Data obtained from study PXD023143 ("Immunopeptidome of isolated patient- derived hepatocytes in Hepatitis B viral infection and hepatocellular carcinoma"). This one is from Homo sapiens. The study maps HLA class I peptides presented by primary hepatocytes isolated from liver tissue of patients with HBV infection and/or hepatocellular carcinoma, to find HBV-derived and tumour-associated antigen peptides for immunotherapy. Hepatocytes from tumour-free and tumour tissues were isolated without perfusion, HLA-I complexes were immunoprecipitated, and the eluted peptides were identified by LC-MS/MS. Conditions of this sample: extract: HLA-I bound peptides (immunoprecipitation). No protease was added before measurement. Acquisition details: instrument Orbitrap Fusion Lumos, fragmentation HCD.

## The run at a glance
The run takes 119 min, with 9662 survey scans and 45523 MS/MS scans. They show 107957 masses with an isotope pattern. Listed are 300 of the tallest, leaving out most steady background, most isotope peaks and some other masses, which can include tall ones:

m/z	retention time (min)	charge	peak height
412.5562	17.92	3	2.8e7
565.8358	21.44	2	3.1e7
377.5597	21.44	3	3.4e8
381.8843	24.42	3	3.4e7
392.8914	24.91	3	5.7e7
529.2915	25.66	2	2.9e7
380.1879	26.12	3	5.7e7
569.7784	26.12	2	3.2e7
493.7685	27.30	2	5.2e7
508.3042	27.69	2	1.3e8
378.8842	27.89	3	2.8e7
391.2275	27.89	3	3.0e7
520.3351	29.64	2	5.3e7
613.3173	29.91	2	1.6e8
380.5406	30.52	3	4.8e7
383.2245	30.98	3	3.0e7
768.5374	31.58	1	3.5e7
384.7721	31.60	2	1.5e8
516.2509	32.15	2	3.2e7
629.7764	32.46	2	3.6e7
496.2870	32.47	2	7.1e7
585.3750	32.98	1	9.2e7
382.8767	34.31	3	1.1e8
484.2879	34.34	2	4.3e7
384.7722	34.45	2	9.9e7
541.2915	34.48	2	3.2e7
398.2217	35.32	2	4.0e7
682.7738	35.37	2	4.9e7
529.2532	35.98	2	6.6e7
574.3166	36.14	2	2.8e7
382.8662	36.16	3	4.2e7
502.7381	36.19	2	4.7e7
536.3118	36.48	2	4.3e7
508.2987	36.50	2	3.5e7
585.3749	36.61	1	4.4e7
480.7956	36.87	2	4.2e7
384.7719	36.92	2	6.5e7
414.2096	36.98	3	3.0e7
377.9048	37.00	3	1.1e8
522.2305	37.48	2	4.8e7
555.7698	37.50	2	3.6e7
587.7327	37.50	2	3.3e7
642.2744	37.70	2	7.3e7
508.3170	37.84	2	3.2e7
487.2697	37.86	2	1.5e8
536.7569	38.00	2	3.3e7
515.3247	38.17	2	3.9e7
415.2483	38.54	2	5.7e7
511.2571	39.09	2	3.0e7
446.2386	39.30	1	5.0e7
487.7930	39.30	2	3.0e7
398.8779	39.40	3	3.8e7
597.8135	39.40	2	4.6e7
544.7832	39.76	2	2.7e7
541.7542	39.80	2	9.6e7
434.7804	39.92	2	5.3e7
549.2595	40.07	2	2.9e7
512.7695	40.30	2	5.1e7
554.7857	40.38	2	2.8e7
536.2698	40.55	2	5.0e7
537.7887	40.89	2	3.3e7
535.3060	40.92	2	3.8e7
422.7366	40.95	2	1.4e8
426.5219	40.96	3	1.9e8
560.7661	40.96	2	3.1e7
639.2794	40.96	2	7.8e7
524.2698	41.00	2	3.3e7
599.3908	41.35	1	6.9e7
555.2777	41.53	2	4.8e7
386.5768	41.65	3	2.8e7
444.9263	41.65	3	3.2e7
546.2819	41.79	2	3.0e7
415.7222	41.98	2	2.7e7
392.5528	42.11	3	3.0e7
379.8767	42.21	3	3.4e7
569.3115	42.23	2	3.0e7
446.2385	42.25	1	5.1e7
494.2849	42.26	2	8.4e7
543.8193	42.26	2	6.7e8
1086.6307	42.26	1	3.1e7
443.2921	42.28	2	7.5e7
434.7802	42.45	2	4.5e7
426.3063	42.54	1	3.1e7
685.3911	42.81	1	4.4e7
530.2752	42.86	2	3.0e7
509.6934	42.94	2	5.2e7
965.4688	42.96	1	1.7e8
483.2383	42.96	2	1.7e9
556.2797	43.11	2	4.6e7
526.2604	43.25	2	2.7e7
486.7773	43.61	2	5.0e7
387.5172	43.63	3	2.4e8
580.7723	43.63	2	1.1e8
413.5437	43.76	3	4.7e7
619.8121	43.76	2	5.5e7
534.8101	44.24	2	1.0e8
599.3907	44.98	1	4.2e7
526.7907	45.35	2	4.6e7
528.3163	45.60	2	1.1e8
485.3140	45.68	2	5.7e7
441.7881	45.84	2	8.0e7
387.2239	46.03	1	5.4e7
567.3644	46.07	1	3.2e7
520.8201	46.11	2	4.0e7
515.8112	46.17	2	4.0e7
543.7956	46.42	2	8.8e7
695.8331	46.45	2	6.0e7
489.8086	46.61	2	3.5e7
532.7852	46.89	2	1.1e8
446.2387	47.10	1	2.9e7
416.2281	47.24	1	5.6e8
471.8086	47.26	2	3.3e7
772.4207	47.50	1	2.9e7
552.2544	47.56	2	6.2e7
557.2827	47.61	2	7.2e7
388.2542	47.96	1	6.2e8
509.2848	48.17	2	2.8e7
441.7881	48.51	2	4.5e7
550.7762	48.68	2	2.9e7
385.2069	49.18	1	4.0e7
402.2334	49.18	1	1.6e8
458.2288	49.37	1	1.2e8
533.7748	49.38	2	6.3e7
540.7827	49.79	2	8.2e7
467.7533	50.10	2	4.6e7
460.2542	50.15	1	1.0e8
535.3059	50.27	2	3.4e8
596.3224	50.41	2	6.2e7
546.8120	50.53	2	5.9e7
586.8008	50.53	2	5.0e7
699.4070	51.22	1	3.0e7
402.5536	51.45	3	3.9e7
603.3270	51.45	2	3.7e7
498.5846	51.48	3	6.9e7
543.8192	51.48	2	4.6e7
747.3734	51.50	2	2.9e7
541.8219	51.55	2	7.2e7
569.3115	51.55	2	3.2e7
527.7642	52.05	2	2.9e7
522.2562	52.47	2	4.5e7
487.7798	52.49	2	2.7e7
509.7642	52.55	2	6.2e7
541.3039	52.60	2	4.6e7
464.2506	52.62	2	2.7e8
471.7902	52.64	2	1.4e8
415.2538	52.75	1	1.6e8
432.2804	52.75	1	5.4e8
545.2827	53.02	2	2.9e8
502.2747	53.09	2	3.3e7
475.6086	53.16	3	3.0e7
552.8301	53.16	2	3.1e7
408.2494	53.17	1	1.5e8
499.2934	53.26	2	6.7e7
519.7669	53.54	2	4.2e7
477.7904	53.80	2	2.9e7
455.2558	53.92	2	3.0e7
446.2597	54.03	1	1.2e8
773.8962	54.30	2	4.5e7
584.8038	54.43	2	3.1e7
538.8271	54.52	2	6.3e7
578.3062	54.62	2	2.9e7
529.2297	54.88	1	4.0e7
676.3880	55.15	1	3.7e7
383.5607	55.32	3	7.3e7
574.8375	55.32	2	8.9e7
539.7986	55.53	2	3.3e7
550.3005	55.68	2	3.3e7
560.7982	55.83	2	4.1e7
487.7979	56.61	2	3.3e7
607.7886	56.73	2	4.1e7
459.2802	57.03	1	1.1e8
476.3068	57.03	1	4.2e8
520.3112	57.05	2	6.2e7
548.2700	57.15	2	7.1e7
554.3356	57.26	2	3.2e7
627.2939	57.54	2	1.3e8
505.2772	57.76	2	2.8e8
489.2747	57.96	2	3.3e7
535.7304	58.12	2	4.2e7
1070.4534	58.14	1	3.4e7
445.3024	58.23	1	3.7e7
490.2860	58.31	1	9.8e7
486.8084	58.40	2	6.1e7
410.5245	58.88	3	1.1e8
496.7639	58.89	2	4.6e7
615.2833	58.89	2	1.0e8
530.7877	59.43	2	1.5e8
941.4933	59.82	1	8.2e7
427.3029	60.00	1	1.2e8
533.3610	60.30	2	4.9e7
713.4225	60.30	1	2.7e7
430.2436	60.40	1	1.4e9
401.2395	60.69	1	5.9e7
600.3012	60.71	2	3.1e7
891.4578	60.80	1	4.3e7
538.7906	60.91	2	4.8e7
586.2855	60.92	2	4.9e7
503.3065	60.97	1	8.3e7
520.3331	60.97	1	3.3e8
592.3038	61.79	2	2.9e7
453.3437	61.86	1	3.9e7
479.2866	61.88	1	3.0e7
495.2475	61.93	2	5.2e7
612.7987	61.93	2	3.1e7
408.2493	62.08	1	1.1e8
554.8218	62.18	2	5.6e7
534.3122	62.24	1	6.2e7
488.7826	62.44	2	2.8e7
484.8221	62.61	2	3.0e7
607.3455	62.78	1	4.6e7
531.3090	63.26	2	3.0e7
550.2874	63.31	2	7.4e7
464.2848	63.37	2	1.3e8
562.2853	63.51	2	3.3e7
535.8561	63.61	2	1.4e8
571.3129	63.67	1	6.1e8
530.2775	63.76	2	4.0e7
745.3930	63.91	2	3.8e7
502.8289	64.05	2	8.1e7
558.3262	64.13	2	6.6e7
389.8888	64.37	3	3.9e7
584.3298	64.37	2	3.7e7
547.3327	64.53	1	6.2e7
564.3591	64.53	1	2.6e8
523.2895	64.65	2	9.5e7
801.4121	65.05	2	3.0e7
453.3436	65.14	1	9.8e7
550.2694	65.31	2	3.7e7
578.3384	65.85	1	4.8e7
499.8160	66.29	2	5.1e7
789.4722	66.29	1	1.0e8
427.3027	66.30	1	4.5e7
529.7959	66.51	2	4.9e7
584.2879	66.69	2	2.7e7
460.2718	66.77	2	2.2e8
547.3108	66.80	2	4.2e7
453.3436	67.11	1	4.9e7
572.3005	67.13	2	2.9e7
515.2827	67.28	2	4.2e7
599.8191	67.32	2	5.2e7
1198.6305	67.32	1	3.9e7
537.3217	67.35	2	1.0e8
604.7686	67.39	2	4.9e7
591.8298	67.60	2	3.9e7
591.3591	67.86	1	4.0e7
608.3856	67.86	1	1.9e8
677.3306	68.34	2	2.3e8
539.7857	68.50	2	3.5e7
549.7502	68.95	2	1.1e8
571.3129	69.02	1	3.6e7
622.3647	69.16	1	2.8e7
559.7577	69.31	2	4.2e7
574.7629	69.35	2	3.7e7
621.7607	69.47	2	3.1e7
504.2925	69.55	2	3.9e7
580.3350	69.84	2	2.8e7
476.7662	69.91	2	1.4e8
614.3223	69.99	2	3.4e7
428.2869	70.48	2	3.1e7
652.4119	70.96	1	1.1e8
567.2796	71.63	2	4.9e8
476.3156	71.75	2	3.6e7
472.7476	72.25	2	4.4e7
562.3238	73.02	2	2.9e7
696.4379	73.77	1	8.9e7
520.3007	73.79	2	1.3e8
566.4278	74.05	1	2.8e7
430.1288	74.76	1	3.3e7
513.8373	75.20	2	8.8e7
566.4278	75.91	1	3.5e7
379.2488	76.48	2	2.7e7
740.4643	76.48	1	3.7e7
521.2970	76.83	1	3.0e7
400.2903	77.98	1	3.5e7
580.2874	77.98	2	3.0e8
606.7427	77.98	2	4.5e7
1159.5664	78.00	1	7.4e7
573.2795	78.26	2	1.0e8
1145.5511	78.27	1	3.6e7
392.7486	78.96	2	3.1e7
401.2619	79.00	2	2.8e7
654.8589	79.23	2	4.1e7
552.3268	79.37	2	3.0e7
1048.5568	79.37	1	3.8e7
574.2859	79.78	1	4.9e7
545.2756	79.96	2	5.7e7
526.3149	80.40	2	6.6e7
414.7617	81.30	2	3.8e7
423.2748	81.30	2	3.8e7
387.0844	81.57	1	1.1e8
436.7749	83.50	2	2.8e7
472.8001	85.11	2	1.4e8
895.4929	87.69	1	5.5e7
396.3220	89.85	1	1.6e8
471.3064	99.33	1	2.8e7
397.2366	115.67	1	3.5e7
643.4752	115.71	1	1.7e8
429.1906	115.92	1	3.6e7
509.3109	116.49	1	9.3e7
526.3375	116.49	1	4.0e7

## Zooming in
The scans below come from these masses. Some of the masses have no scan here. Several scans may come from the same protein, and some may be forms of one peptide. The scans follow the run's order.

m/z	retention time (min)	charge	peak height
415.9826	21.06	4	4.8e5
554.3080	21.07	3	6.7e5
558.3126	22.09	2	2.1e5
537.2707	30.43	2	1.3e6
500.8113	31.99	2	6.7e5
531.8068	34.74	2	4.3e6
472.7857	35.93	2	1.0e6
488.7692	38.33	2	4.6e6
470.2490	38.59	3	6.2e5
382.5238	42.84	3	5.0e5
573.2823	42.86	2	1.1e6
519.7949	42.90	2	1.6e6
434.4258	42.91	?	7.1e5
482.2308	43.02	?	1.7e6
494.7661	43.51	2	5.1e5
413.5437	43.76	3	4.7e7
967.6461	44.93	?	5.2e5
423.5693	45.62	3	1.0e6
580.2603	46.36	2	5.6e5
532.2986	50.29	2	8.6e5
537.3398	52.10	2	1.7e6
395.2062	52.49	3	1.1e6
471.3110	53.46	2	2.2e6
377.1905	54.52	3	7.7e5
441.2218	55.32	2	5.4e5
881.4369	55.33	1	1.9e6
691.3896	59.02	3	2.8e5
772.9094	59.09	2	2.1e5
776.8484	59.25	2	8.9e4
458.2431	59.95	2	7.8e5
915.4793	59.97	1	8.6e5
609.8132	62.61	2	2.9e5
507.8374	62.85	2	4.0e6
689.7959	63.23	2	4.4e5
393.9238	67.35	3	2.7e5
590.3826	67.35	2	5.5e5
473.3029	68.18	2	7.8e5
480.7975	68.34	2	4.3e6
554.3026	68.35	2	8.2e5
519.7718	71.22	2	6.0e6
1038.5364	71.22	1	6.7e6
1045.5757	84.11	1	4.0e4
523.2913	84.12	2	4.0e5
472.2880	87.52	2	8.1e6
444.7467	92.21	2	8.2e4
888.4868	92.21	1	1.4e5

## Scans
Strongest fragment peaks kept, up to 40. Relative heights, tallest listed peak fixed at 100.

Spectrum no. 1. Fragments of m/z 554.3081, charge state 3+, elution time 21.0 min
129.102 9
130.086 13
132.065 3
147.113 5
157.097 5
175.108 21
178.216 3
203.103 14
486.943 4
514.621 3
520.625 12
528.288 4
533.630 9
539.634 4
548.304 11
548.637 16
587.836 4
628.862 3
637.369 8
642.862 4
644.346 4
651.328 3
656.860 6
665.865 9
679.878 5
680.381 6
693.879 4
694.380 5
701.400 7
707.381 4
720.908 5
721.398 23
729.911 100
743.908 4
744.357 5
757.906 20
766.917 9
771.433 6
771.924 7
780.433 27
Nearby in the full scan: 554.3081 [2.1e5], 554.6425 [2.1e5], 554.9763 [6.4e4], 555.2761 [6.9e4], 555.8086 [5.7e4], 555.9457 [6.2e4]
Labelled peaks: 147.113: y1 +K, 587.836: y10²⁺, 637.369: y11²⁺ +V, 701.400: y12²⁺ +Q, 729.911: y13²⁺ +G, 486.943: y13³⁺, 780.433: y14²⁺ +T, 520.625: y14³⁺, 203.103: b2 +TT, 644.346: b12²⁺, 693.879: b13²⁺ +V, 757.906: b14²⁺ +Q, 129.102: y1-H2O, 130.086: y1-NH3, 628.862: y11-NH3²⁺, 720.908: y13-H2O²⁺, 721.398: y13-NH3²⁺, 771.433: y14-H2O²⁺, 771.924: y14-NH3²⁺, 175.108: a2, 548.304: p-H2O³⁺, 548.637: p-NH3³⁺, 694.380: b13²⁺ M+1
Match: TTGQVSSRSRVQVQK [0.99]

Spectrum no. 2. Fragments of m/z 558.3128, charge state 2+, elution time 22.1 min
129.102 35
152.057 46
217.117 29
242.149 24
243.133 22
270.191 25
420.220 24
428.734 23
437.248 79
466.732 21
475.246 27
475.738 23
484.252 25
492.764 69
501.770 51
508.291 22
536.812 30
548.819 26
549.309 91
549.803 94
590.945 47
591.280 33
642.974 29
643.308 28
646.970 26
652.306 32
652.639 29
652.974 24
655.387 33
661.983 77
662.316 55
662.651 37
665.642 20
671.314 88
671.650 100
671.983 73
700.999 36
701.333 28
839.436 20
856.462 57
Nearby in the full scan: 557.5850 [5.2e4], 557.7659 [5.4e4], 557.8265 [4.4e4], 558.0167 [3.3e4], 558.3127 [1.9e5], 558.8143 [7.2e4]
Labelled peaks: 270.191: b2 +RI, 655.387: b5 +KQE, 856.462: b7 +SN, 428.734: b7²⁺, 492.764: b8²⁺ +Q, 242.149: y2-H2O, 243.133: y2-NH3, 839.436: b7-NH3, 420.220: b7-NH3²⁺, 484.252: b8-NH3²⁺, 549.309: p-H2O²⁺, 549.803: p-NH3²⁺
Match: RIKQESNQI [0.80] / something unlisted [0.20]

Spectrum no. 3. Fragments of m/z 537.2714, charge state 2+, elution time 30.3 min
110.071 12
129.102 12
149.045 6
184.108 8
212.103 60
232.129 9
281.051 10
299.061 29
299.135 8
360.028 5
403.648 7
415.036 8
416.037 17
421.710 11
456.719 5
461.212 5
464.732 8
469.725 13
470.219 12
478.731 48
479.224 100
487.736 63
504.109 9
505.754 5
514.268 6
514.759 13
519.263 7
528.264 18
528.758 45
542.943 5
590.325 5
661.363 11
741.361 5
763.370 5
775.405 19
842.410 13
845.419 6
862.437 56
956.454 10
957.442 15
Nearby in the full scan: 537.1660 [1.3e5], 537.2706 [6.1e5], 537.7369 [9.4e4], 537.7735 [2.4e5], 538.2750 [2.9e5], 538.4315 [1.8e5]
Labelled peaks: none
Match: no confident match

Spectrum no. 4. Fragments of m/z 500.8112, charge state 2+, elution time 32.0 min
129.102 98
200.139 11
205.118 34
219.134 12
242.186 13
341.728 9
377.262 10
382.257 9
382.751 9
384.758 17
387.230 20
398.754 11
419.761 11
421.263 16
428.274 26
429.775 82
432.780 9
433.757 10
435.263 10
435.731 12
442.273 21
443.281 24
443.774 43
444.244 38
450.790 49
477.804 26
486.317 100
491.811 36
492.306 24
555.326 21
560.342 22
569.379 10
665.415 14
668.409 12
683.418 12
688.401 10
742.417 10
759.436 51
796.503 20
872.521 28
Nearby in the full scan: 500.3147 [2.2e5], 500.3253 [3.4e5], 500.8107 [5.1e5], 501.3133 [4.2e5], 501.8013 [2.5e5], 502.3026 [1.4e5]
Labelled peaks: 205.118: y2 +SV, 560.342: y5 +KNL, 688.401: y6 +Q, 759.436: y7 +A, 872.521: y8 +L, 242.186: b2 +KL, 569.379: b5 +AQK, 683.418: b6 +N, 796.503: b7 +L, 398.754: b7²⁺, 442.273: b8²⁺ +S, 742.417: y7-NH3, 665.415: b6-H2O, 433.757: b8-NH3²⁺, 491.811: p-H2O²⁺, 492.306: p-NH3²⁺
Match: KLAQKNLSV [0.99]

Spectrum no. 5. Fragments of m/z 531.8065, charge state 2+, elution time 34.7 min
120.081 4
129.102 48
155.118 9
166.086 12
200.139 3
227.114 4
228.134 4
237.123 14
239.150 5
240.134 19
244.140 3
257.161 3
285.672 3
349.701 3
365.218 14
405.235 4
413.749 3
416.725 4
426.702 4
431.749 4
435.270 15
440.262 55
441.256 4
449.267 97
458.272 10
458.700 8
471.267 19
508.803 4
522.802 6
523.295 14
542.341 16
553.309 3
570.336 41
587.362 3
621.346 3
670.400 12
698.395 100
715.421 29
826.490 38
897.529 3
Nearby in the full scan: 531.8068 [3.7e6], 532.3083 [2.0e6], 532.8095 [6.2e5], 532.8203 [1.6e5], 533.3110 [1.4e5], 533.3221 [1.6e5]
Labelled peaks: 166.086: y1 +F, 237.123: y2 +A, 365.218: y3 +K, 244.140: b2 +SR, 471.267: b4 +VQ, 570.336: b5 +V, 285.672: b5²⁺, 698.395: b6 +Q, 349.701: b6²⁺, 826.490: b7 +K, 413.749: b7²⁺, 897.529: b8 +A, 449.267: b8²⁺, 227.114: b2-NH3, 553.309: b5-NH3, 405.235: b7-NH3²⁺, 440.262: b8-H2O²⁺, 542.341: a5, 670.400: a6, 522.802: p-H2O²⁺, 523.295: p-NH3²⁺, 200.139: internal-KA, 228.134: internal-VQ, 257.161: internal-QK, 120.081: Imm-F
Match: SRVQVQKAF [0.99]

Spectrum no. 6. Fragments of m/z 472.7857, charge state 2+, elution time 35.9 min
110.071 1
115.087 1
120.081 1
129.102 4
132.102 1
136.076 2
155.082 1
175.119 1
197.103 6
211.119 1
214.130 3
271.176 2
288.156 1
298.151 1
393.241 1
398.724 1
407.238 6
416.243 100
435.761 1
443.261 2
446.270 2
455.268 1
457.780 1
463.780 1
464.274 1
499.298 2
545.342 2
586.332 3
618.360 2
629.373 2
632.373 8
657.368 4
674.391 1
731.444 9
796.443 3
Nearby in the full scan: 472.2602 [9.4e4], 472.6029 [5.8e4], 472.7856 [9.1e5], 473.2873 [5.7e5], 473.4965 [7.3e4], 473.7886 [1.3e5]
Labelled peaks: 132.102: y1 +I, 446.270: y4 +SAR, 545.342: y5 +V, 632.373: y6 +S, 731.444: y7 +V, 214.130: b2 +GR, 499.298: b5 +VSV, 586.332: b6 +S, 657.368: b7 +A, 407.238: b8²⁺ +R, 271.176: y2-NH3, 435.761: y8-NH3²⁺, 197.103: b2-NH3, 796.443: b8-NH3, 398.724: b8-NH3²⁺, 629.373: a7, 463.780: p-H2O²⁺, 464.274: p-NH3²⁺
Match: GRVSVSARI [0.99]

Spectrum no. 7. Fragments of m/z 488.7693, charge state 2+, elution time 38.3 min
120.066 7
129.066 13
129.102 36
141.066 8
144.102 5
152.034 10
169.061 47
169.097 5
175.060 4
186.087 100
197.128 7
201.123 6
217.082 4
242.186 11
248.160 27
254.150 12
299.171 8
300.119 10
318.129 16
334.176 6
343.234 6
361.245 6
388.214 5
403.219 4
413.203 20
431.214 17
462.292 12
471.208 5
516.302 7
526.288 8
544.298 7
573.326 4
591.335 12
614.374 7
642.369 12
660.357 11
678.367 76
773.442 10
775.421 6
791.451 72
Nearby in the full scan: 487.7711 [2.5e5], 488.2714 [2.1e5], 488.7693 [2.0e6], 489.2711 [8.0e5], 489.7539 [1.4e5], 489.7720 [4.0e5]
Labelled peaks: 120.066: y1 +T, 248.160: y2 +K, 361.245: y3 +L, 462.292: y4 +T, 591.335: y5 +E, 678.367: y6 +S, 791.451: y7 +I, 186.087: b2 +GQ, 299.171: b3 +I, 343.234: y3-H2O, 573.326: y5-H2O, 660.357: y6-H2O, 773.442: y7-H2O, 169.061: b2-NH3, 201.123: internal-IS, 217.082: internal-SE, 242.186: internal-LK, 300.119: internal-SET-H2O, 318.129: internal-SET, 431.214: internal-ISET
Match: GQISETLKT [0.99]

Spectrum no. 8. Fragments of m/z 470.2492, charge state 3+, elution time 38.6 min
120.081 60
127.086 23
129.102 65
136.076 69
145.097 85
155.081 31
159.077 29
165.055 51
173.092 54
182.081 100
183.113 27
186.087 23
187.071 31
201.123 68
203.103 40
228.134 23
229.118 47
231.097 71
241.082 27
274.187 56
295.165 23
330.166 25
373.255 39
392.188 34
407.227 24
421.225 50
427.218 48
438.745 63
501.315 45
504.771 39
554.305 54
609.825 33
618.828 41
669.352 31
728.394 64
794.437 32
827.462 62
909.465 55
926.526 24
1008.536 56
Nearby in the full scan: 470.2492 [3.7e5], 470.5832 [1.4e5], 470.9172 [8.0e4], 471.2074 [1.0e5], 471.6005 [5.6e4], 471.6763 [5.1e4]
Labelled peaks: 182.081: y1 +Y, 295.165: y2 +L, 794.437: y6, 909.465: y7 +D, 1008.536: y8 +V, 504.771: y8²⁺, 554.305: y9²⁺ +V, 618.828: y10²⁺ +E, 669.352: y11²⁺ +T, 173.092: b2 +AT, 609.825: y10-H2O²⁺, 155.081: b2-H2O, 145.097: a2, 201.123: internal-EV-CO, 203.103: internal-TE-CO, 228.134: internal-NL, 229.118: internal-EV, 231.097: internal-TE, 330.166: internal-TEV, 136.076: Imm-Y
Match: ATEVVDKEKNLY [0.99]

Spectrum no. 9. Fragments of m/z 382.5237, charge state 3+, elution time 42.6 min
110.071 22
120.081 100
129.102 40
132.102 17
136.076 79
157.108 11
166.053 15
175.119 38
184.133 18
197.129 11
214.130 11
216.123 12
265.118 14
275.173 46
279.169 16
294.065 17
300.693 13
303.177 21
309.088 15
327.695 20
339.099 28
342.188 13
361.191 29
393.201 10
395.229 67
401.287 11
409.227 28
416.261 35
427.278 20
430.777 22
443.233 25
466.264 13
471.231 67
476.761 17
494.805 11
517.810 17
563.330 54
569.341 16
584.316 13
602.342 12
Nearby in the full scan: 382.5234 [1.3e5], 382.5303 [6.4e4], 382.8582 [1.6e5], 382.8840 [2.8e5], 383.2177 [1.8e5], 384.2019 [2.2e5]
Labelled peaks: 166.053: y1 +M(+15.99), 157.108: b2²⁺ +RR, 279.169: b4²⁺ +FP, 327.695: b5²⁺ +P, 409.227: b6²⁺ +Y, 265.118: y2-CH4SO, 361.191: p-CH4SO³⁺, 120.081: Imm-F, 136.076: Imm-Y
Match: RRFPPYYM(+15.99) [0.99]
Further peaks fit a co-eluting peptide: GRQEIFLQR [z=3] - 175.119: y1, 214.130: b2, 303.177: y2, 342.188: b3, 416.261: y3, 471.231: b4, 563.330: y4, 584.316: b5

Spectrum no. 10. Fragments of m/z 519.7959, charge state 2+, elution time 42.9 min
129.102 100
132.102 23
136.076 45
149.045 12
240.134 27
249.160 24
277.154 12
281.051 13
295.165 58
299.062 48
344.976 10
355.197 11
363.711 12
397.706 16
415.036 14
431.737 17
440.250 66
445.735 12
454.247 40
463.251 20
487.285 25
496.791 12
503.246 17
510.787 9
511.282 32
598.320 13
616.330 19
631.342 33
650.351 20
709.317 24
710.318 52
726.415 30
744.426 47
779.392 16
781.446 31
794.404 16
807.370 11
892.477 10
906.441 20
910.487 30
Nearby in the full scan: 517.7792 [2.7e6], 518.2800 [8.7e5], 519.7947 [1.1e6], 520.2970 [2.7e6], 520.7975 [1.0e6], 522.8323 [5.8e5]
Labelled peaks: 132.102: y1 +I, 295.165: y2 +Y, 781.446: y7, 910.487: y8 +E, 503.246: b5, 631.342: b6 +K, 744.426: b7 +L, 454.247: b8²⁺ +Y, 277.154: y2-H2O, 892.477: y8-H2O, 240.134: b2-H2O, 726.415: b7-H2O, 363.711: b7-H2O²⁺, 445.735: b8-NH3²⁺, 510.787: p-H2O²⁺, 511.282: p-NH3²⁺, 136.076: Imm-Y
Match: KESSAKLYI [0.99]

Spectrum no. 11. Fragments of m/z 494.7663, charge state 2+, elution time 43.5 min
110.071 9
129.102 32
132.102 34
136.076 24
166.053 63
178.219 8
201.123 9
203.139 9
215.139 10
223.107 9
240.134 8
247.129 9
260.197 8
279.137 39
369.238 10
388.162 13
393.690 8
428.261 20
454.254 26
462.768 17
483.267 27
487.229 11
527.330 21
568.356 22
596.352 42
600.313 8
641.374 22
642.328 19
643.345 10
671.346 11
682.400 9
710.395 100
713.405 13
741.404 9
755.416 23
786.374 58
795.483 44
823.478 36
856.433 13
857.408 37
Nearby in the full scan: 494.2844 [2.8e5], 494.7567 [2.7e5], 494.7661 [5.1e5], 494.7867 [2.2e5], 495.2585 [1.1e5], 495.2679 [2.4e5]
Labelled peaks: 166.053: y1 +M(+15.99), 279.137: y2 +L, 483.267: b5, 596.352: b6 +I, 710.395: b7 +N, 823.478: b8 +L, 215.139: y2-CH4SO, 568.356: a6, 682.400: a7, 795.483: a8, 462.768: p-CH4SO²⁺
Match: ARSPAINLM(+15.99) [0.99]

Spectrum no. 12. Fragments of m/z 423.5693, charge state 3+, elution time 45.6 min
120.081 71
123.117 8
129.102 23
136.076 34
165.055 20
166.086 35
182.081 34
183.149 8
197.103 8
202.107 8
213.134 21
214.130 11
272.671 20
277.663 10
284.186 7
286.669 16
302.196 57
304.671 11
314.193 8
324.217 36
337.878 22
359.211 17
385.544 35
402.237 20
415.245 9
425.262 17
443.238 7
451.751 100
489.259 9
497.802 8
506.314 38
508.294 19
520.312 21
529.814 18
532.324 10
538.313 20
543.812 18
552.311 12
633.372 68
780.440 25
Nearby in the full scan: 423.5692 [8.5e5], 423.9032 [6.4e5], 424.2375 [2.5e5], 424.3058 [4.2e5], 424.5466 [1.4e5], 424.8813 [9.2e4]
Labelled peaks: 166.086: y1 +F, 532.324: y4 +RPL, 633.372: y5 +T, 780.440: y6 +F, 214.130: b2 +GR, 489.259: b4 +M(+15.99)K, 552.311: b9²⁺, 197.103: b2-NH3, 425.262: b4-CH4SO, 402.237: p-CH4SO³⁺, 120.081: Imm-F
Match: GRM(+15.99)KFTRPLF [0.99]

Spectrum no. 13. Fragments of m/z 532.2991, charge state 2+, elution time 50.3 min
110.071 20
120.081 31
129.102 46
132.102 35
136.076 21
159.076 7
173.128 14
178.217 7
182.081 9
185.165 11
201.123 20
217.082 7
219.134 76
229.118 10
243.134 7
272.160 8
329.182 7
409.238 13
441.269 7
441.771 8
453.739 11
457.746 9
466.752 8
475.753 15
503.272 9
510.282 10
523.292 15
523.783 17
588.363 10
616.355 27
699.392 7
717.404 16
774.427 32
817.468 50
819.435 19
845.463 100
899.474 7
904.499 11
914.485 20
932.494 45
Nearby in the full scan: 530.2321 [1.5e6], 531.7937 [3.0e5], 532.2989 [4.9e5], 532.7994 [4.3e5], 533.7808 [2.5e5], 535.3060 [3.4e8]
Labelled peaks: 132.102: y1 +L, 219.134: y2 +S, 503.272: b4, 616.355: b5 +I, 717.404: b6 +T, 774.427: b7 +G, 845.463: b8 +A, 932.494: b9 +S, 466.752: b9²⁺, 201.123: y2-H2O, 272.160: y3-H2O, 329.182: y4-H2O, 699.392: b6-H2O, 914.485: b9-H2O, 457.746: b9-H2O²⁺, 588.363: a5, 817.468: a8, 904.499: a9, 523.292: p-H2O²⁺, 523.783: p-NH3²⁺, 159.076: internal-TG, 120.081: Imm-F
Match: FQRAITGASL [0.99]

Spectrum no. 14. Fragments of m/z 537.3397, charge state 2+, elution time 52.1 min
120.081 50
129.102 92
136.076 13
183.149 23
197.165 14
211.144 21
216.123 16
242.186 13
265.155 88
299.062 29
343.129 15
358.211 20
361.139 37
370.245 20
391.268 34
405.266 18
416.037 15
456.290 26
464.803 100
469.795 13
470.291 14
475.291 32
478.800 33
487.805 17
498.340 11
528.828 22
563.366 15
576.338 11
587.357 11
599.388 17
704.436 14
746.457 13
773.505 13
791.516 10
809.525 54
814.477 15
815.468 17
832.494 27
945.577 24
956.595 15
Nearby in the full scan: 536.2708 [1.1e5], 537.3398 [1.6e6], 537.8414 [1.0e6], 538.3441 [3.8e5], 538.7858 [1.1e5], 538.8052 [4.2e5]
Labelled peaks: 265.155: y2 +FV, 475.291: y4 +PL, 576.338: y5 +T, 704.436: y6 +K, 832.494: y7 +Q, 945.577: y8 +I, 242.186: b2 +KI, 370.245: b3 +Q, 498.340: b4 +K, 599.388: b5 +T, 809.525: b7 +PL, 405.266: b7²⁺, 956.595: b8 +F, 478.800: b8²⁺, 814.477: y7-H2O, 815.468: y7-NH3, 791.516: b7-H2O, 469.795: b8-H2O²⁺, 470.291: b8-NH3²⁺, 528.828: p-NH3²⁺, 183.149: internal-PL-CO, 211.144: internal-PL, 358.211: internal-QKT, 120.081: Imm-F
Match: KIQKTPLFV [0.99]

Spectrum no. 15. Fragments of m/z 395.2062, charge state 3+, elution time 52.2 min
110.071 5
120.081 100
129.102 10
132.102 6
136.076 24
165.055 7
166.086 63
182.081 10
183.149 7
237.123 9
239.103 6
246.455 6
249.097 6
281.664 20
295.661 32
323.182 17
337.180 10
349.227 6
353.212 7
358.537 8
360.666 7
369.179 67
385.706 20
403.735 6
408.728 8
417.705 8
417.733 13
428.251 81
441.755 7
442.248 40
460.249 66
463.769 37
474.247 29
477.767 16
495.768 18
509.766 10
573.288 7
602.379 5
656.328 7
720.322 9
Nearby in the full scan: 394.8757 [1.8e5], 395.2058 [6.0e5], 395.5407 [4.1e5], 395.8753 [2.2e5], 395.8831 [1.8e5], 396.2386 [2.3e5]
Labelled peaks: 166.086: y1 +F, 237.123: y2 +A, 295.661: b4²⁺, 369.179: b5²⁺ +M(+15.99), 417.705: b6²⁺ +P, 474.247: b7²⁺ +L, 509.766: b8²⁺ +A, 573.288: b4-NH3, 720.322: b5-NH3, 360.666: b5-NH3²⁺, 120.081: Imm-F, 136.076: Imm-Y
Match: RRNYM(+15.99)PLAF [0.99]

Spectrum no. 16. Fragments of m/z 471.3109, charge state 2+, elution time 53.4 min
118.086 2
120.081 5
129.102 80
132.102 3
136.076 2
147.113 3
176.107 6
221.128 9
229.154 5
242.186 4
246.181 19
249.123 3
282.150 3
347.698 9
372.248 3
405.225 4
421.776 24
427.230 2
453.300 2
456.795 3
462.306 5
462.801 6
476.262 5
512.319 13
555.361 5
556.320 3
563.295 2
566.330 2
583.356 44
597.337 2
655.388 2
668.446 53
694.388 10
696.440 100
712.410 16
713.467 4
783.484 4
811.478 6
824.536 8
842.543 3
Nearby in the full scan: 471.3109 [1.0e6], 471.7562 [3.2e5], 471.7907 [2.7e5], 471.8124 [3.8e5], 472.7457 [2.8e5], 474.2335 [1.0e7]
Labelled peaks: 118.086: y1 +V, 246.181: y2 +K, 512.319: b4, 583.356: b5 +A, 696.440: b6 +L, 824.536: b7 +K, 229.154: y2-NH3, 566.330: b5-NH3, 555.361: a5, 668.446: a6, 462.306: p-H2O²⁺, 462.801: p-NH3²⁺, 242.186: internal-LK
Match: RILEALKV [0.98]

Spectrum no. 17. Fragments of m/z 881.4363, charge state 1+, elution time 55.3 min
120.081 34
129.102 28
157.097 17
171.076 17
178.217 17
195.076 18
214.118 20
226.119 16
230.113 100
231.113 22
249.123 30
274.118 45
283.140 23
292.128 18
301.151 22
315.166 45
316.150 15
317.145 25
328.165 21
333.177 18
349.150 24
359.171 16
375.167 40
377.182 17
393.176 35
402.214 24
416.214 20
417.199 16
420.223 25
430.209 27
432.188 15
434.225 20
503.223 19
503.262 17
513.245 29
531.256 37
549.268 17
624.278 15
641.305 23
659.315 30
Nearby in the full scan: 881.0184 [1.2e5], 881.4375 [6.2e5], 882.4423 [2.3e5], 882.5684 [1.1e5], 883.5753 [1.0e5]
Labelled peaks: 333.177: y3 +QSV, 434.225: y4 +T, 157.097: b2 +GV, 214.118: b3 +G, 301.151: b4 +S, 549.268: b6 +FT, 315.166: y3-H2O, 416.214: y4-H2O, 417.199: y4-NH3, 283.140: b4-H2O, 430.209: b5-H2O, 531.256: b6-H2O, 659.315: b7-H2O, 129.102: a2, 274.118: internal-GSF-H2O, 292.128: internal-GSF, 317.145: internal-TQS, 359.171: internal-FTQ-H2O, 377.182: internal-FTQ, 393.176: internal-GSFT, 120.081: Imm-F
Match: GVGSFTQSV [0.99]

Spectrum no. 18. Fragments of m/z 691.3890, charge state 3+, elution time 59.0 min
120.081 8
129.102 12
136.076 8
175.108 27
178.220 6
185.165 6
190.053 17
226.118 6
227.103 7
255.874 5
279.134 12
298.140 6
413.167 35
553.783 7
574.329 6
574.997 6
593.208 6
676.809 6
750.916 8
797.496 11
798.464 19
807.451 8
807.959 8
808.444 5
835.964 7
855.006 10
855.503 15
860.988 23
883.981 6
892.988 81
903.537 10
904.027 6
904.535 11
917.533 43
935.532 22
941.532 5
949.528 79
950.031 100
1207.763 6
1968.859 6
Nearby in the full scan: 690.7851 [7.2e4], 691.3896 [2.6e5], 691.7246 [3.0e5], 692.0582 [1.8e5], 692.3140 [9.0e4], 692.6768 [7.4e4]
Labelled peaks: 175.108: y2 +VG, 190.053: b1 +(+42.01)-M(+15.99), 750.916: b13²⁺, 807.451: b14²⁺ +I, 835.964: b15²⁺ +G, 892.988: b17²⁺ +GG, 949.528: b18²⁺ +L, 883.981: b17-H2O²⁺, 807.959: b14²⁺ M+1, 950.031: b18²⁺ M+1
Match: (+42.01)-M(+15.99)DSSVIQRKKVAVIGGGLVG [0.90]

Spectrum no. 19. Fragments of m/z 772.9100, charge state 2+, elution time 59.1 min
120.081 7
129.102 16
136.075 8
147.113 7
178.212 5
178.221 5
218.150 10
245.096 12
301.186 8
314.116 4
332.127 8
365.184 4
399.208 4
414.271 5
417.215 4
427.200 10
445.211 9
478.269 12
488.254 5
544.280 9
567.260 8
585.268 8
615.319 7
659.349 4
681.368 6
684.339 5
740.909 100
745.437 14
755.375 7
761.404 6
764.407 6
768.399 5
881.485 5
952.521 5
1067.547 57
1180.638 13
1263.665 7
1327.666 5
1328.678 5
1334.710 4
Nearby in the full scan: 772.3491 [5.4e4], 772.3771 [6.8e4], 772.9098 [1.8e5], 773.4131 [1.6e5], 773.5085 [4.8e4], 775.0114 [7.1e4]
Labelled peaks: 147.113: y1 +K, 218.150: y2 +A, 365.184: y3 +M(+15.99), 478.269: y4 +I, 681.368: b7, 768.399: b8 +S, 881.485: b9 +L, 952.521: b10 +A, 1067.547: b11 +D, 1180.638: b12 +I, 1327.666: b13 +M(+15.99), 129.102: y1-H2O, 301.186: y3-CH4SO, 414.271: y4-CH4SO, 1263.665: b13-CH4SO, 1334.710: b14-CH4SO, 740.909: p-CH4SO²⁺, 1328.678: b13 M+1
Match: (-17.03)-QRAITGASLADIM(+15.99)AK [0.99]

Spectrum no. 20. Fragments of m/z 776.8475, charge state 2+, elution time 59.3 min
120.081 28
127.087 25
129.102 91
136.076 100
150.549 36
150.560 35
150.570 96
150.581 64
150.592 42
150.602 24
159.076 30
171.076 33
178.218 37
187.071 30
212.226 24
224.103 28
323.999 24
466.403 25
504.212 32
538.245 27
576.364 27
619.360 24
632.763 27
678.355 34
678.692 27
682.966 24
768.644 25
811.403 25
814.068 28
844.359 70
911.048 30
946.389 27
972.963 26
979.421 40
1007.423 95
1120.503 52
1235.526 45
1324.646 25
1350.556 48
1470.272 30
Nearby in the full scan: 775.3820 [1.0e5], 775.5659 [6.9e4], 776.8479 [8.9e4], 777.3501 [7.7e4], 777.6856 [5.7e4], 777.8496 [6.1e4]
Labelled peaks: 159.076: b2 +SA, 844.359: b9, 1007.423: b10 +Y, 504.212: b10²⁺, 1120.503: b11 +L, 1235.526: b12 +D, 1350.556: b13 +D, 979.421: a10, 136.076: Imm-Y
Match: SAGGRDEGNYLDDAL [0.90]

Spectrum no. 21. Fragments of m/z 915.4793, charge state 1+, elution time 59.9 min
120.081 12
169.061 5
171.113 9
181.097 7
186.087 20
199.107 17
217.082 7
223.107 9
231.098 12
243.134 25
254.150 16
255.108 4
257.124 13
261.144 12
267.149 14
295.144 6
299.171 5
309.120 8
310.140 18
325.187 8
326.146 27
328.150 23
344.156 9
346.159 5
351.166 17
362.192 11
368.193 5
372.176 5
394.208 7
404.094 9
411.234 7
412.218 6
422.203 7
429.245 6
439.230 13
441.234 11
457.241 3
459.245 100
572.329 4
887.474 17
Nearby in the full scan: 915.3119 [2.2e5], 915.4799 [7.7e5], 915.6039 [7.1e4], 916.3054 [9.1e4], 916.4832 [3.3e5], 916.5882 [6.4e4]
Labelled peaks: 261.144: y2 +EI, 362.192: y3 +T, 459.245: y4 +P, 572.329: y5 +I, 186.087: b2 +GQ, 257.124: b3 +A, 344.156: b4 +S, 457.241: b5 +I, 243.134: y2-H2O, 441.234: y4-H2O, 326.146: b4-H2O, 439.230: b5-H2O, 429.245: a5, 171.113: internal-PT-CO, 181.097: internal-PT-H2O, 199.107: internal-PT, 231.098: internal-TE, 310.140: internal-PTE-H2O, 328.150: internal-PTE
Match: GQASIPTEI [0.99]

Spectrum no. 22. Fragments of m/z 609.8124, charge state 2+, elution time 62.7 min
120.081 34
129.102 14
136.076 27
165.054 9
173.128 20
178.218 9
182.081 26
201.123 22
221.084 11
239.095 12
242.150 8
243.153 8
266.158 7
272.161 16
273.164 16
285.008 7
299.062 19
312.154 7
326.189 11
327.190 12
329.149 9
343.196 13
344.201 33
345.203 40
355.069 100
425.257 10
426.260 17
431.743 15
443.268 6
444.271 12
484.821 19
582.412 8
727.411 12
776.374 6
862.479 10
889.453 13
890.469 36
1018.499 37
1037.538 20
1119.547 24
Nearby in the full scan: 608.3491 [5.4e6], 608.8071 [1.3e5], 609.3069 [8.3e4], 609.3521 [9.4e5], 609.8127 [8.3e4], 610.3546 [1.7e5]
Labelled peaks: 182.081: y1 +Y, 329.149: y2 +F, 776.374: y5 +RQY, 889.453: y6 +I, 1018.499: y7 +E, 1119.547: y8 +T, 201.123: b2 +VT, 727.411: b6, 890.469: b7 +Y, 1037.538: b8 +F, 312.154: b3-H2O, 173.128: a2, 862.479: a7, 120.081: Imm-F, 136.076: Imm-Y
Match: VTEIRQYFY [0.99]

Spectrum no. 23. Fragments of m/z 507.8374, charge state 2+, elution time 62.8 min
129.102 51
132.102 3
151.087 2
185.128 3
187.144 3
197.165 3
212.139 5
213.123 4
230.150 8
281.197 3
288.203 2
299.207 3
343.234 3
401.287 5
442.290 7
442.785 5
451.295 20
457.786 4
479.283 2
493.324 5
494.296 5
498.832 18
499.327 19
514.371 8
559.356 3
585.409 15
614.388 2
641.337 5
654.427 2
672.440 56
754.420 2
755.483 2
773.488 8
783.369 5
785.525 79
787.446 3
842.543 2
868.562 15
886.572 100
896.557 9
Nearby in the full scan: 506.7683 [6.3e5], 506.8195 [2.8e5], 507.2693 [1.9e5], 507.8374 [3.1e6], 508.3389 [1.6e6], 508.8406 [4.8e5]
Labelled peaks: 132.102: y1 +I, 288.203: y2 +R, 401.287: y3 +L, 514.371: y4 +I, 585.409: y5 +A, 672.440: y6 +S, 785.525: y7 +L, 886.572: y8 +T, 230.150: b2 +KT, 343.234: b3 +L, 614.388: b6 +SAI, 442.290: b8²⁺ +LR, 654.427: y6-H2O, 868.562: y8-H2O, 212.139: b2-H2O, 213.123: b2-NH3, 498.832: p-H2O²⁺, 499.327: p-NH3²⁺, 185.128: internal-AI
Match: KTLSAILRI [0.99]

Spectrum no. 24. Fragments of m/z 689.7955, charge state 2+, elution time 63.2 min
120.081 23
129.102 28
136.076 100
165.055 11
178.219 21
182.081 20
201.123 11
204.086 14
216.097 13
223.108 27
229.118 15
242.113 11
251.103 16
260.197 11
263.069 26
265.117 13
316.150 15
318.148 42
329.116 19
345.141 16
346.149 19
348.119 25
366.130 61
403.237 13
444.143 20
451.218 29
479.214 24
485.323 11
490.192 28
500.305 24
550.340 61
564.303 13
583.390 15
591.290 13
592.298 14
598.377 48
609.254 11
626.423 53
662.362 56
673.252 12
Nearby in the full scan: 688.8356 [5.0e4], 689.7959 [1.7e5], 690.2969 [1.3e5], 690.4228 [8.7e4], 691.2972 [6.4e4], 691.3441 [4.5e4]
Labelled peaks: 182.081: y1 +Y, 329.116: y2 +M(+15.99), 444.143: y3 +D, 673.252: y5 +TQ, 251.103: b2 +YS, 366.130: b3 +D, 479.214: b4 +L, 592.298: b5 +L, 265.117: y2-CH4SO, 609.254: y5-CH4SO, 348.119: b3-H2O, 223.108: a2, 451.218: a4, 564.303: a5, 316.150: internal-SDL, 345.141: internal-TQD, 136.076: Imm-Y
Match: YSDLLNTQDM(+15.99)Y [0.99]

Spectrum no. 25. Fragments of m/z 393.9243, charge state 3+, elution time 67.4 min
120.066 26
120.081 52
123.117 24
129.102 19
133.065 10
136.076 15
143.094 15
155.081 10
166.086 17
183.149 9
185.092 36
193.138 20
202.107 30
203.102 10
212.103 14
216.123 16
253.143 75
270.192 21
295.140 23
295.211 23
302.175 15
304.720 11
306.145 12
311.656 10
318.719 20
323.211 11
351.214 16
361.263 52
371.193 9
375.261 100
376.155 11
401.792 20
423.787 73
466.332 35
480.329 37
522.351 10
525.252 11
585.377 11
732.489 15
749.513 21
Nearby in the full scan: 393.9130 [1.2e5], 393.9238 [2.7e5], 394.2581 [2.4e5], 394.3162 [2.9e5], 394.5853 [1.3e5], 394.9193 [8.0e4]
Labelled peaks: 120.066: y1 +T, 270.192: b4²⁺, 318.719: b5²⁺ +P, 749.513: b6 +L, 375.261: b6²⁺, 423.787: b7²⁺ +P, 480.329: b8²⁺ +L, 203.102: y2-H2O, 522.351: b4-NH3, 732.489: b6-NH3
Match: RRLLPLPLTT [0.99]

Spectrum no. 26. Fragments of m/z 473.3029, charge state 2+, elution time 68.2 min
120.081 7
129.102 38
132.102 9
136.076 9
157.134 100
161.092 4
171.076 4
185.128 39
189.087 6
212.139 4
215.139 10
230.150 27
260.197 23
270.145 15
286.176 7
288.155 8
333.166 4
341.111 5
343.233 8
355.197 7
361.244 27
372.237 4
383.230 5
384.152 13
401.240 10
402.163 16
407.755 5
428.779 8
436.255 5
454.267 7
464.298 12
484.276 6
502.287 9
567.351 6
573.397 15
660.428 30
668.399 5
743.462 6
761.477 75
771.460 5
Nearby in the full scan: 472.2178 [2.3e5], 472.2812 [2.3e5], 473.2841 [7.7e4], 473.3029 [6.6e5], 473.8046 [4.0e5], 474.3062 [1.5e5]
Labelled peaks: 132.102: y1 +I, 260.197: y2 +K, 361.244: y3 +T, 573.397: y5 +VL, 660.428: y6 +S, 761.477: y7 +T, 185.128: b2 +AL, 286.176: b3 +T, 407.755: b8²⁺, 343.233: y3-H2O, 743.462: y7-H2O, 372.237: y7-H2O²⁺, 428.779: y8-H2O²⁺, 355.197: b4-H2O, 454.267: b5-H2O, 567.351: b6-H2O, 668.399: b7-H2O, 157.134: a2, 464.298: p-H2O²⁺, 161.092: internal-TS-CO, 171.076: internal-TS-H2O, 189.087: internal-TS, 212.139: internal-TK-H2O, 215.139: internal-LT, 230.150: internal-TK, 270.145: internal-TSV-H2O, 288.155: internal-TSV, 401.240: internal-LTSV
Match: ALTSVLTKI [0.99]

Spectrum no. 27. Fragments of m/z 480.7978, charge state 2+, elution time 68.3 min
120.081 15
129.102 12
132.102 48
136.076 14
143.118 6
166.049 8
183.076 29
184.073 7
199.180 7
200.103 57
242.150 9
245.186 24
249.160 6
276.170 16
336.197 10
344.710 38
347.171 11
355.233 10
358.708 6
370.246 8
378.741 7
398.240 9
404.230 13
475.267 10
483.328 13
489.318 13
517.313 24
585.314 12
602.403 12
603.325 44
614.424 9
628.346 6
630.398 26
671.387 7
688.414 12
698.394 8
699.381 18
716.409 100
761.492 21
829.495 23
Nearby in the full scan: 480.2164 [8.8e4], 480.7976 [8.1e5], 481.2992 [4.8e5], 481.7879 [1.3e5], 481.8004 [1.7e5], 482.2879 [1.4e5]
Labelled peaks: 132.102: y1 +I, 245.186: y2 +L, 614.424: y5 +KQL, 761.492: y6 +F, 200.103: b2 +AQ, 347.171: b3 +F, 475.267: b4 +K, 603.325: b5 +Q, 716.409: b6 +L, 358.708: b6²⁺, 829.495: b7 +L, 183.076: b2-NH3, 585.314: b5-H2O, 698.394: b6-H2O, 699.381: b6-NH3, 688.414: a6, 242.150: internal-QL, 276.170: internal-FK, 355.233: internal-QLL, 370.246: internal-KQL, 404.230: internal-QFK, 483.328: internal-KQLL, 517.313: internal-FKQL, 120.081: Imm-F
Match: AQFKQLLI [0.99]

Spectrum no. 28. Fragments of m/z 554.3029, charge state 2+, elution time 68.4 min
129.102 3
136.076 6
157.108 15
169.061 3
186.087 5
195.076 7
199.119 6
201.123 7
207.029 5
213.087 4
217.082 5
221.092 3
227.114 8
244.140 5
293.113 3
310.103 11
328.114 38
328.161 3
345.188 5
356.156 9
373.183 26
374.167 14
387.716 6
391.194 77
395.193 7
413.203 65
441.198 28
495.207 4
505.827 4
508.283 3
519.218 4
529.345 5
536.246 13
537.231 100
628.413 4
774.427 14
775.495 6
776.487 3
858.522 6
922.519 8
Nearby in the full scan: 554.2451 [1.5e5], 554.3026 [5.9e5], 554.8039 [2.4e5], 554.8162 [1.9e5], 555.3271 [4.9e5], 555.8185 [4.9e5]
Labelled peaks: 529.345: y4, 628.413: y5 +V, 922.519: y7 +M(+15.99)F, 186.087: b2 +GQ, 858.522: y7-CH4SO, 169.061: b2-NH3
Match: GQM(+15.99)FVRLQL [0.90]

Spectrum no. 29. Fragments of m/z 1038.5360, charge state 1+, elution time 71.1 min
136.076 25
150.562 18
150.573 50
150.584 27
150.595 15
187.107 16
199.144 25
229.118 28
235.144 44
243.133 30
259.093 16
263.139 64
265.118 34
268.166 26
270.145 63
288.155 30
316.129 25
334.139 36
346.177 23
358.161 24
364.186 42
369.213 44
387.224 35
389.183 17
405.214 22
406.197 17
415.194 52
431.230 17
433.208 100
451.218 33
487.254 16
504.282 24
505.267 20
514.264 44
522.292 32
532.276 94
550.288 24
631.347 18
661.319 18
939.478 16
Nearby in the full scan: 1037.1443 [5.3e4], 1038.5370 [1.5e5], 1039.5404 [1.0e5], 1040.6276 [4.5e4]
Labelled peaks: 263.139: b2 +VY, 364.186: b3 +T, 451.218: b4 +S, 550.288: b5 +V, 243.133: y2-H2O, 433.208: b4-H2O, 532.276: b5-H2O, 631.347: b6-H2O, 235.144: a2, 522.292: a5, 270.145: internal-TSV-H2O, 288.155: internal-TSV, 358.161: internal-VEE, 387.224: internal-TSVV, 136.076: Imm-Y
Match: VYTSVVEEL [0.99]

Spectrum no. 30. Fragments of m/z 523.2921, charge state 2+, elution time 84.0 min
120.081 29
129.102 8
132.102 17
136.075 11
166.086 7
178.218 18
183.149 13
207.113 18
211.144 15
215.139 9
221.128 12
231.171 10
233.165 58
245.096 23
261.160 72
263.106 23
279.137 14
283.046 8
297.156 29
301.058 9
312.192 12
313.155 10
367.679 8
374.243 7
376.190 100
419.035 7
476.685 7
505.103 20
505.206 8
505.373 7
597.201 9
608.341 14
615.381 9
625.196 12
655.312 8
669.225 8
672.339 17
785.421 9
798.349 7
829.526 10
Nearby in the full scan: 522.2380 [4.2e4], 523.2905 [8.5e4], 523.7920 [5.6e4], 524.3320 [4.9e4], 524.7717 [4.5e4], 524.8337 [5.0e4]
Labelled peaks: 132.102: y1 +I, 279.137: y2 +M(+15.99), 376.190: y3 +P, 672.339: y6 +PAQ, 785.421: y7 +L, 261.160: b2 +FL, 374.243: b3 +L, 215.139: y2-CH4SO, 312.192: y3-CH4SO, 608.341: y6-CH4SO, 655.312: y6-NH3, 233.165: a2, 183.149: internal-LP-CO, 211.144: internal-LP, 245.096: internal-PM(+15.99), 297.156: internal-PAQ, 120.081: Imm-F
Match: FLLPAQPM(+15.99)I [0.99]

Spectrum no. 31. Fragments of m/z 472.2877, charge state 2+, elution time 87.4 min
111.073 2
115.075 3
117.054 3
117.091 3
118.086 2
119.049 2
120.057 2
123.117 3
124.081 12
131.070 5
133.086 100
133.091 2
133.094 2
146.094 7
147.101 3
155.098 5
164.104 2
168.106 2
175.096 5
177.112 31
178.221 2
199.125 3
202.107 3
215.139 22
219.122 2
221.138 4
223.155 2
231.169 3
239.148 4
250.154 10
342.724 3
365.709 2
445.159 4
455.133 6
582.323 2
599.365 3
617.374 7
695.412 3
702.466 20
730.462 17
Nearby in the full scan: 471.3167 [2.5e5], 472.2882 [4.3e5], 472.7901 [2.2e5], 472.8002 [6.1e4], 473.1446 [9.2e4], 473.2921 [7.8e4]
Labelled peaks: none
Match: no confident match

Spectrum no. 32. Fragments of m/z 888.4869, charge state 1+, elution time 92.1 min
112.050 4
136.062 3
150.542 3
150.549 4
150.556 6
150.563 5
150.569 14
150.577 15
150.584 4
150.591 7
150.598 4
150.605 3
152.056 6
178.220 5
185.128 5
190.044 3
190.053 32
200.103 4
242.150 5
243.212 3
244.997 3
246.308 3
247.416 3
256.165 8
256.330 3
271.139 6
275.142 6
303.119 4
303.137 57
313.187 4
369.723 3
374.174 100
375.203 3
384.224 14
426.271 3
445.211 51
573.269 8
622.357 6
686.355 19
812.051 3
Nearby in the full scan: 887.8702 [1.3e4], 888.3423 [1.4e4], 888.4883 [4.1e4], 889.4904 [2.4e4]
Labelled peaks: 190.053: b1 +(+42.01)-M(+15.99), 303.137: b2 +I, 374.174: b3 +A, 445.211: b4 +A, 573.269: b5 +Q, 686.355: b6 +L, 185.128: y2-H2O, 426.271: y4-H2O, 622.357: b6-CH4SO, 275.142: a2, 200.103: internal-AQ, 242.150: internal-QL, 256.165: internal-IAA, 271.139: internal-AAQ, 313.187: internal-AQL, 384.224: internal-IAAQ
Match: (+42.01)-M(+15.99)IAAQLLA [0.99]

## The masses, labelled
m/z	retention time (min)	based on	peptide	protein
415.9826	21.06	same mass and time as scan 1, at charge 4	TTGQVSSRSRVQVQK	APOL6
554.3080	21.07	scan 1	TTGQVSSRSRVQVQK	APOL6
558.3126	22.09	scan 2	RIKQESNQI (uncertain)	ANK3, if the peptide is right
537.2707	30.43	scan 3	not assigned	-
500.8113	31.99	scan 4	KLAQKNLSV	ZNFX1
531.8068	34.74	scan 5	SRVQVQKAF	APOL6
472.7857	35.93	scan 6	GRVSVSARI	TXNIP
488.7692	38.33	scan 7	GQISETLKT	HK1
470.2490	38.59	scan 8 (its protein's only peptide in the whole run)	ATEVVDKEKNLY	NLRP1 (rests on one peptide)
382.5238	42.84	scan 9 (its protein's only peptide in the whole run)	RRFPPYYM(+15.99)	YBX1 (rests on one peptide)
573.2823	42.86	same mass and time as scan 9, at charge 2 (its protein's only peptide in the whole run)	RRFPPYYM(+15.99)	YBX1 (rests on one peptide)
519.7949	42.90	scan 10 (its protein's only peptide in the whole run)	KESSAKLYI	THOC2 (rests on one peptide)
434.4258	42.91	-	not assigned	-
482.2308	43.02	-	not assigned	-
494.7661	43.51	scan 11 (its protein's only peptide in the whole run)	ARSPAINLM(+15.99)	PARP9 (rests on one peptide)
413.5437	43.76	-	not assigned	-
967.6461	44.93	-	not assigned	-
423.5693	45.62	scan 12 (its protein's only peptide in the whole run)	GRM(+15.99)KFTRPLF	LTA4H (rests on one peptide)
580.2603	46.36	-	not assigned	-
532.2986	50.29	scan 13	FQRAITGASL	RPL24
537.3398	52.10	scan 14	KIQKTPLFV	NAIP
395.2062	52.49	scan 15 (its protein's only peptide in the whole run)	RRNYM(+15.99)PLAF	DCTN4 (rests on one peptide)
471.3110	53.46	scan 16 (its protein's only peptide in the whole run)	RILEALKV	RMND5A (rests on one peptide)
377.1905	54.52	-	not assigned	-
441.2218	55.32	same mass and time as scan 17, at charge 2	GVGSFTQSV	ZNFX1
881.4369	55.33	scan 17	GVGSFTQSV	ZNFX1
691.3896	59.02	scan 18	(+42.01)-M(+15.99)DSSVIQRKKVAVIGGGLVG	KMO
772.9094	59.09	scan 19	(-17.03)-QRAITGASLADIM(+15.99)AK	RPL24
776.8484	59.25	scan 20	SAGGRDEGNYLDDAL	ANXA4
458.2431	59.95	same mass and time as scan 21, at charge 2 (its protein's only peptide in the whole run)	GQASIPTEI	BLTP1 (rests on one peptide)
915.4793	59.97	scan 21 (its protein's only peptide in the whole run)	GQASIPTEI	BLTP1 (rests on one peptide)
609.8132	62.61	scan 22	VTEIRQYFY	MAN2B2
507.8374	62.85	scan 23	KTLSAILRI	RPP14
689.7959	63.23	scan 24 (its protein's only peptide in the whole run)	YSDLLNTQDM(+15.99)Y	APBA1 (rests on one peptide)
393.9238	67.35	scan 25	RRLLPLPLTT	SDC3
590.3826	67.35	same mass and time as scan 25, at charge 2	RRLLPLPLTT	SDC3
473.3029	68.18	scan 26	ALTSVLTKI	ANK3
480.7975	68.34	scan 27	AQFKQLLI	RPP14
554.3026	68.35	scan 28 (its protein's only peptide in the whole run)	GQM(+15.99)FVRLQL	DALRD3 (rests on one peptide)
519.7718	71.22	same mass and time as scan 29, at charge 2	VYTSVVEEL	MAN2B2
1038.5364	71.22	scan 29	VYTSVVEEL	MAN2B2
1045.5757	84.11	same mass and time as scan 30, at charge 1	FLLPAQPM(+15.99)I	KMO
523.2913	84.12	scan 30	FLLPAQPM(+15.99)I	KMO
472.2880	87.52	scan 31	probably a PEG-type polymer or detergent, one of a series 44.026 Da apart in neutral mass	-
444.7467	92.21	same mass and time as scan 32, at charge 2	(+42.01)-M(+15.99)IAAQLLA	HK1
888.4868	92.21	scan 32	(+42.01)-M(+15.99)IAAQLLA	HK1

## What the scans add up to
- Scans 1 and 5: 2 peptides of Apolipoprotein L6 (APOL6, Q9BWW8). These scans cover residues 206-222 of its 343 residues.
- Scans 4 and 17: 2 peptides of NFX1-type zinc finger-containing protein 1 (ZNFX1, Q9P2E3). These scans cover residues 789-797 and 1688-1696 of its 1918 residues.
- Scans 7 and 32: 2 peptides of Hexokinase-1 (HK1, P19367). These scans cover residues 1-8 and 770-778 of its 917 residues.
- Scans 13 and 19: 2 peptides of Large ribosomal subunit protein eL24 (RPL24, P83731). These scans cover residues 78-93 of its 157 residues.
- Scans 18 and 30: 2 peptides of Kynurenine 3-monooxygenase (KMO, O15229). These scans cover residues 1-20 and 278-286 of its 486 residues.
- Scans 22 and 29: 2 peptides of Epididymis-specific alpha-mannosidase (MAN2B2, Q9Y2E5). These scans cover residues 56-64 and 660-668 of its 1009 residues.
- Scans 23 and 27: 2 peptides of Ribonuclease P protein subunit p14 (RPP14, O95059). These scans cover residues 38-45 and 69-77 of its 124 residues.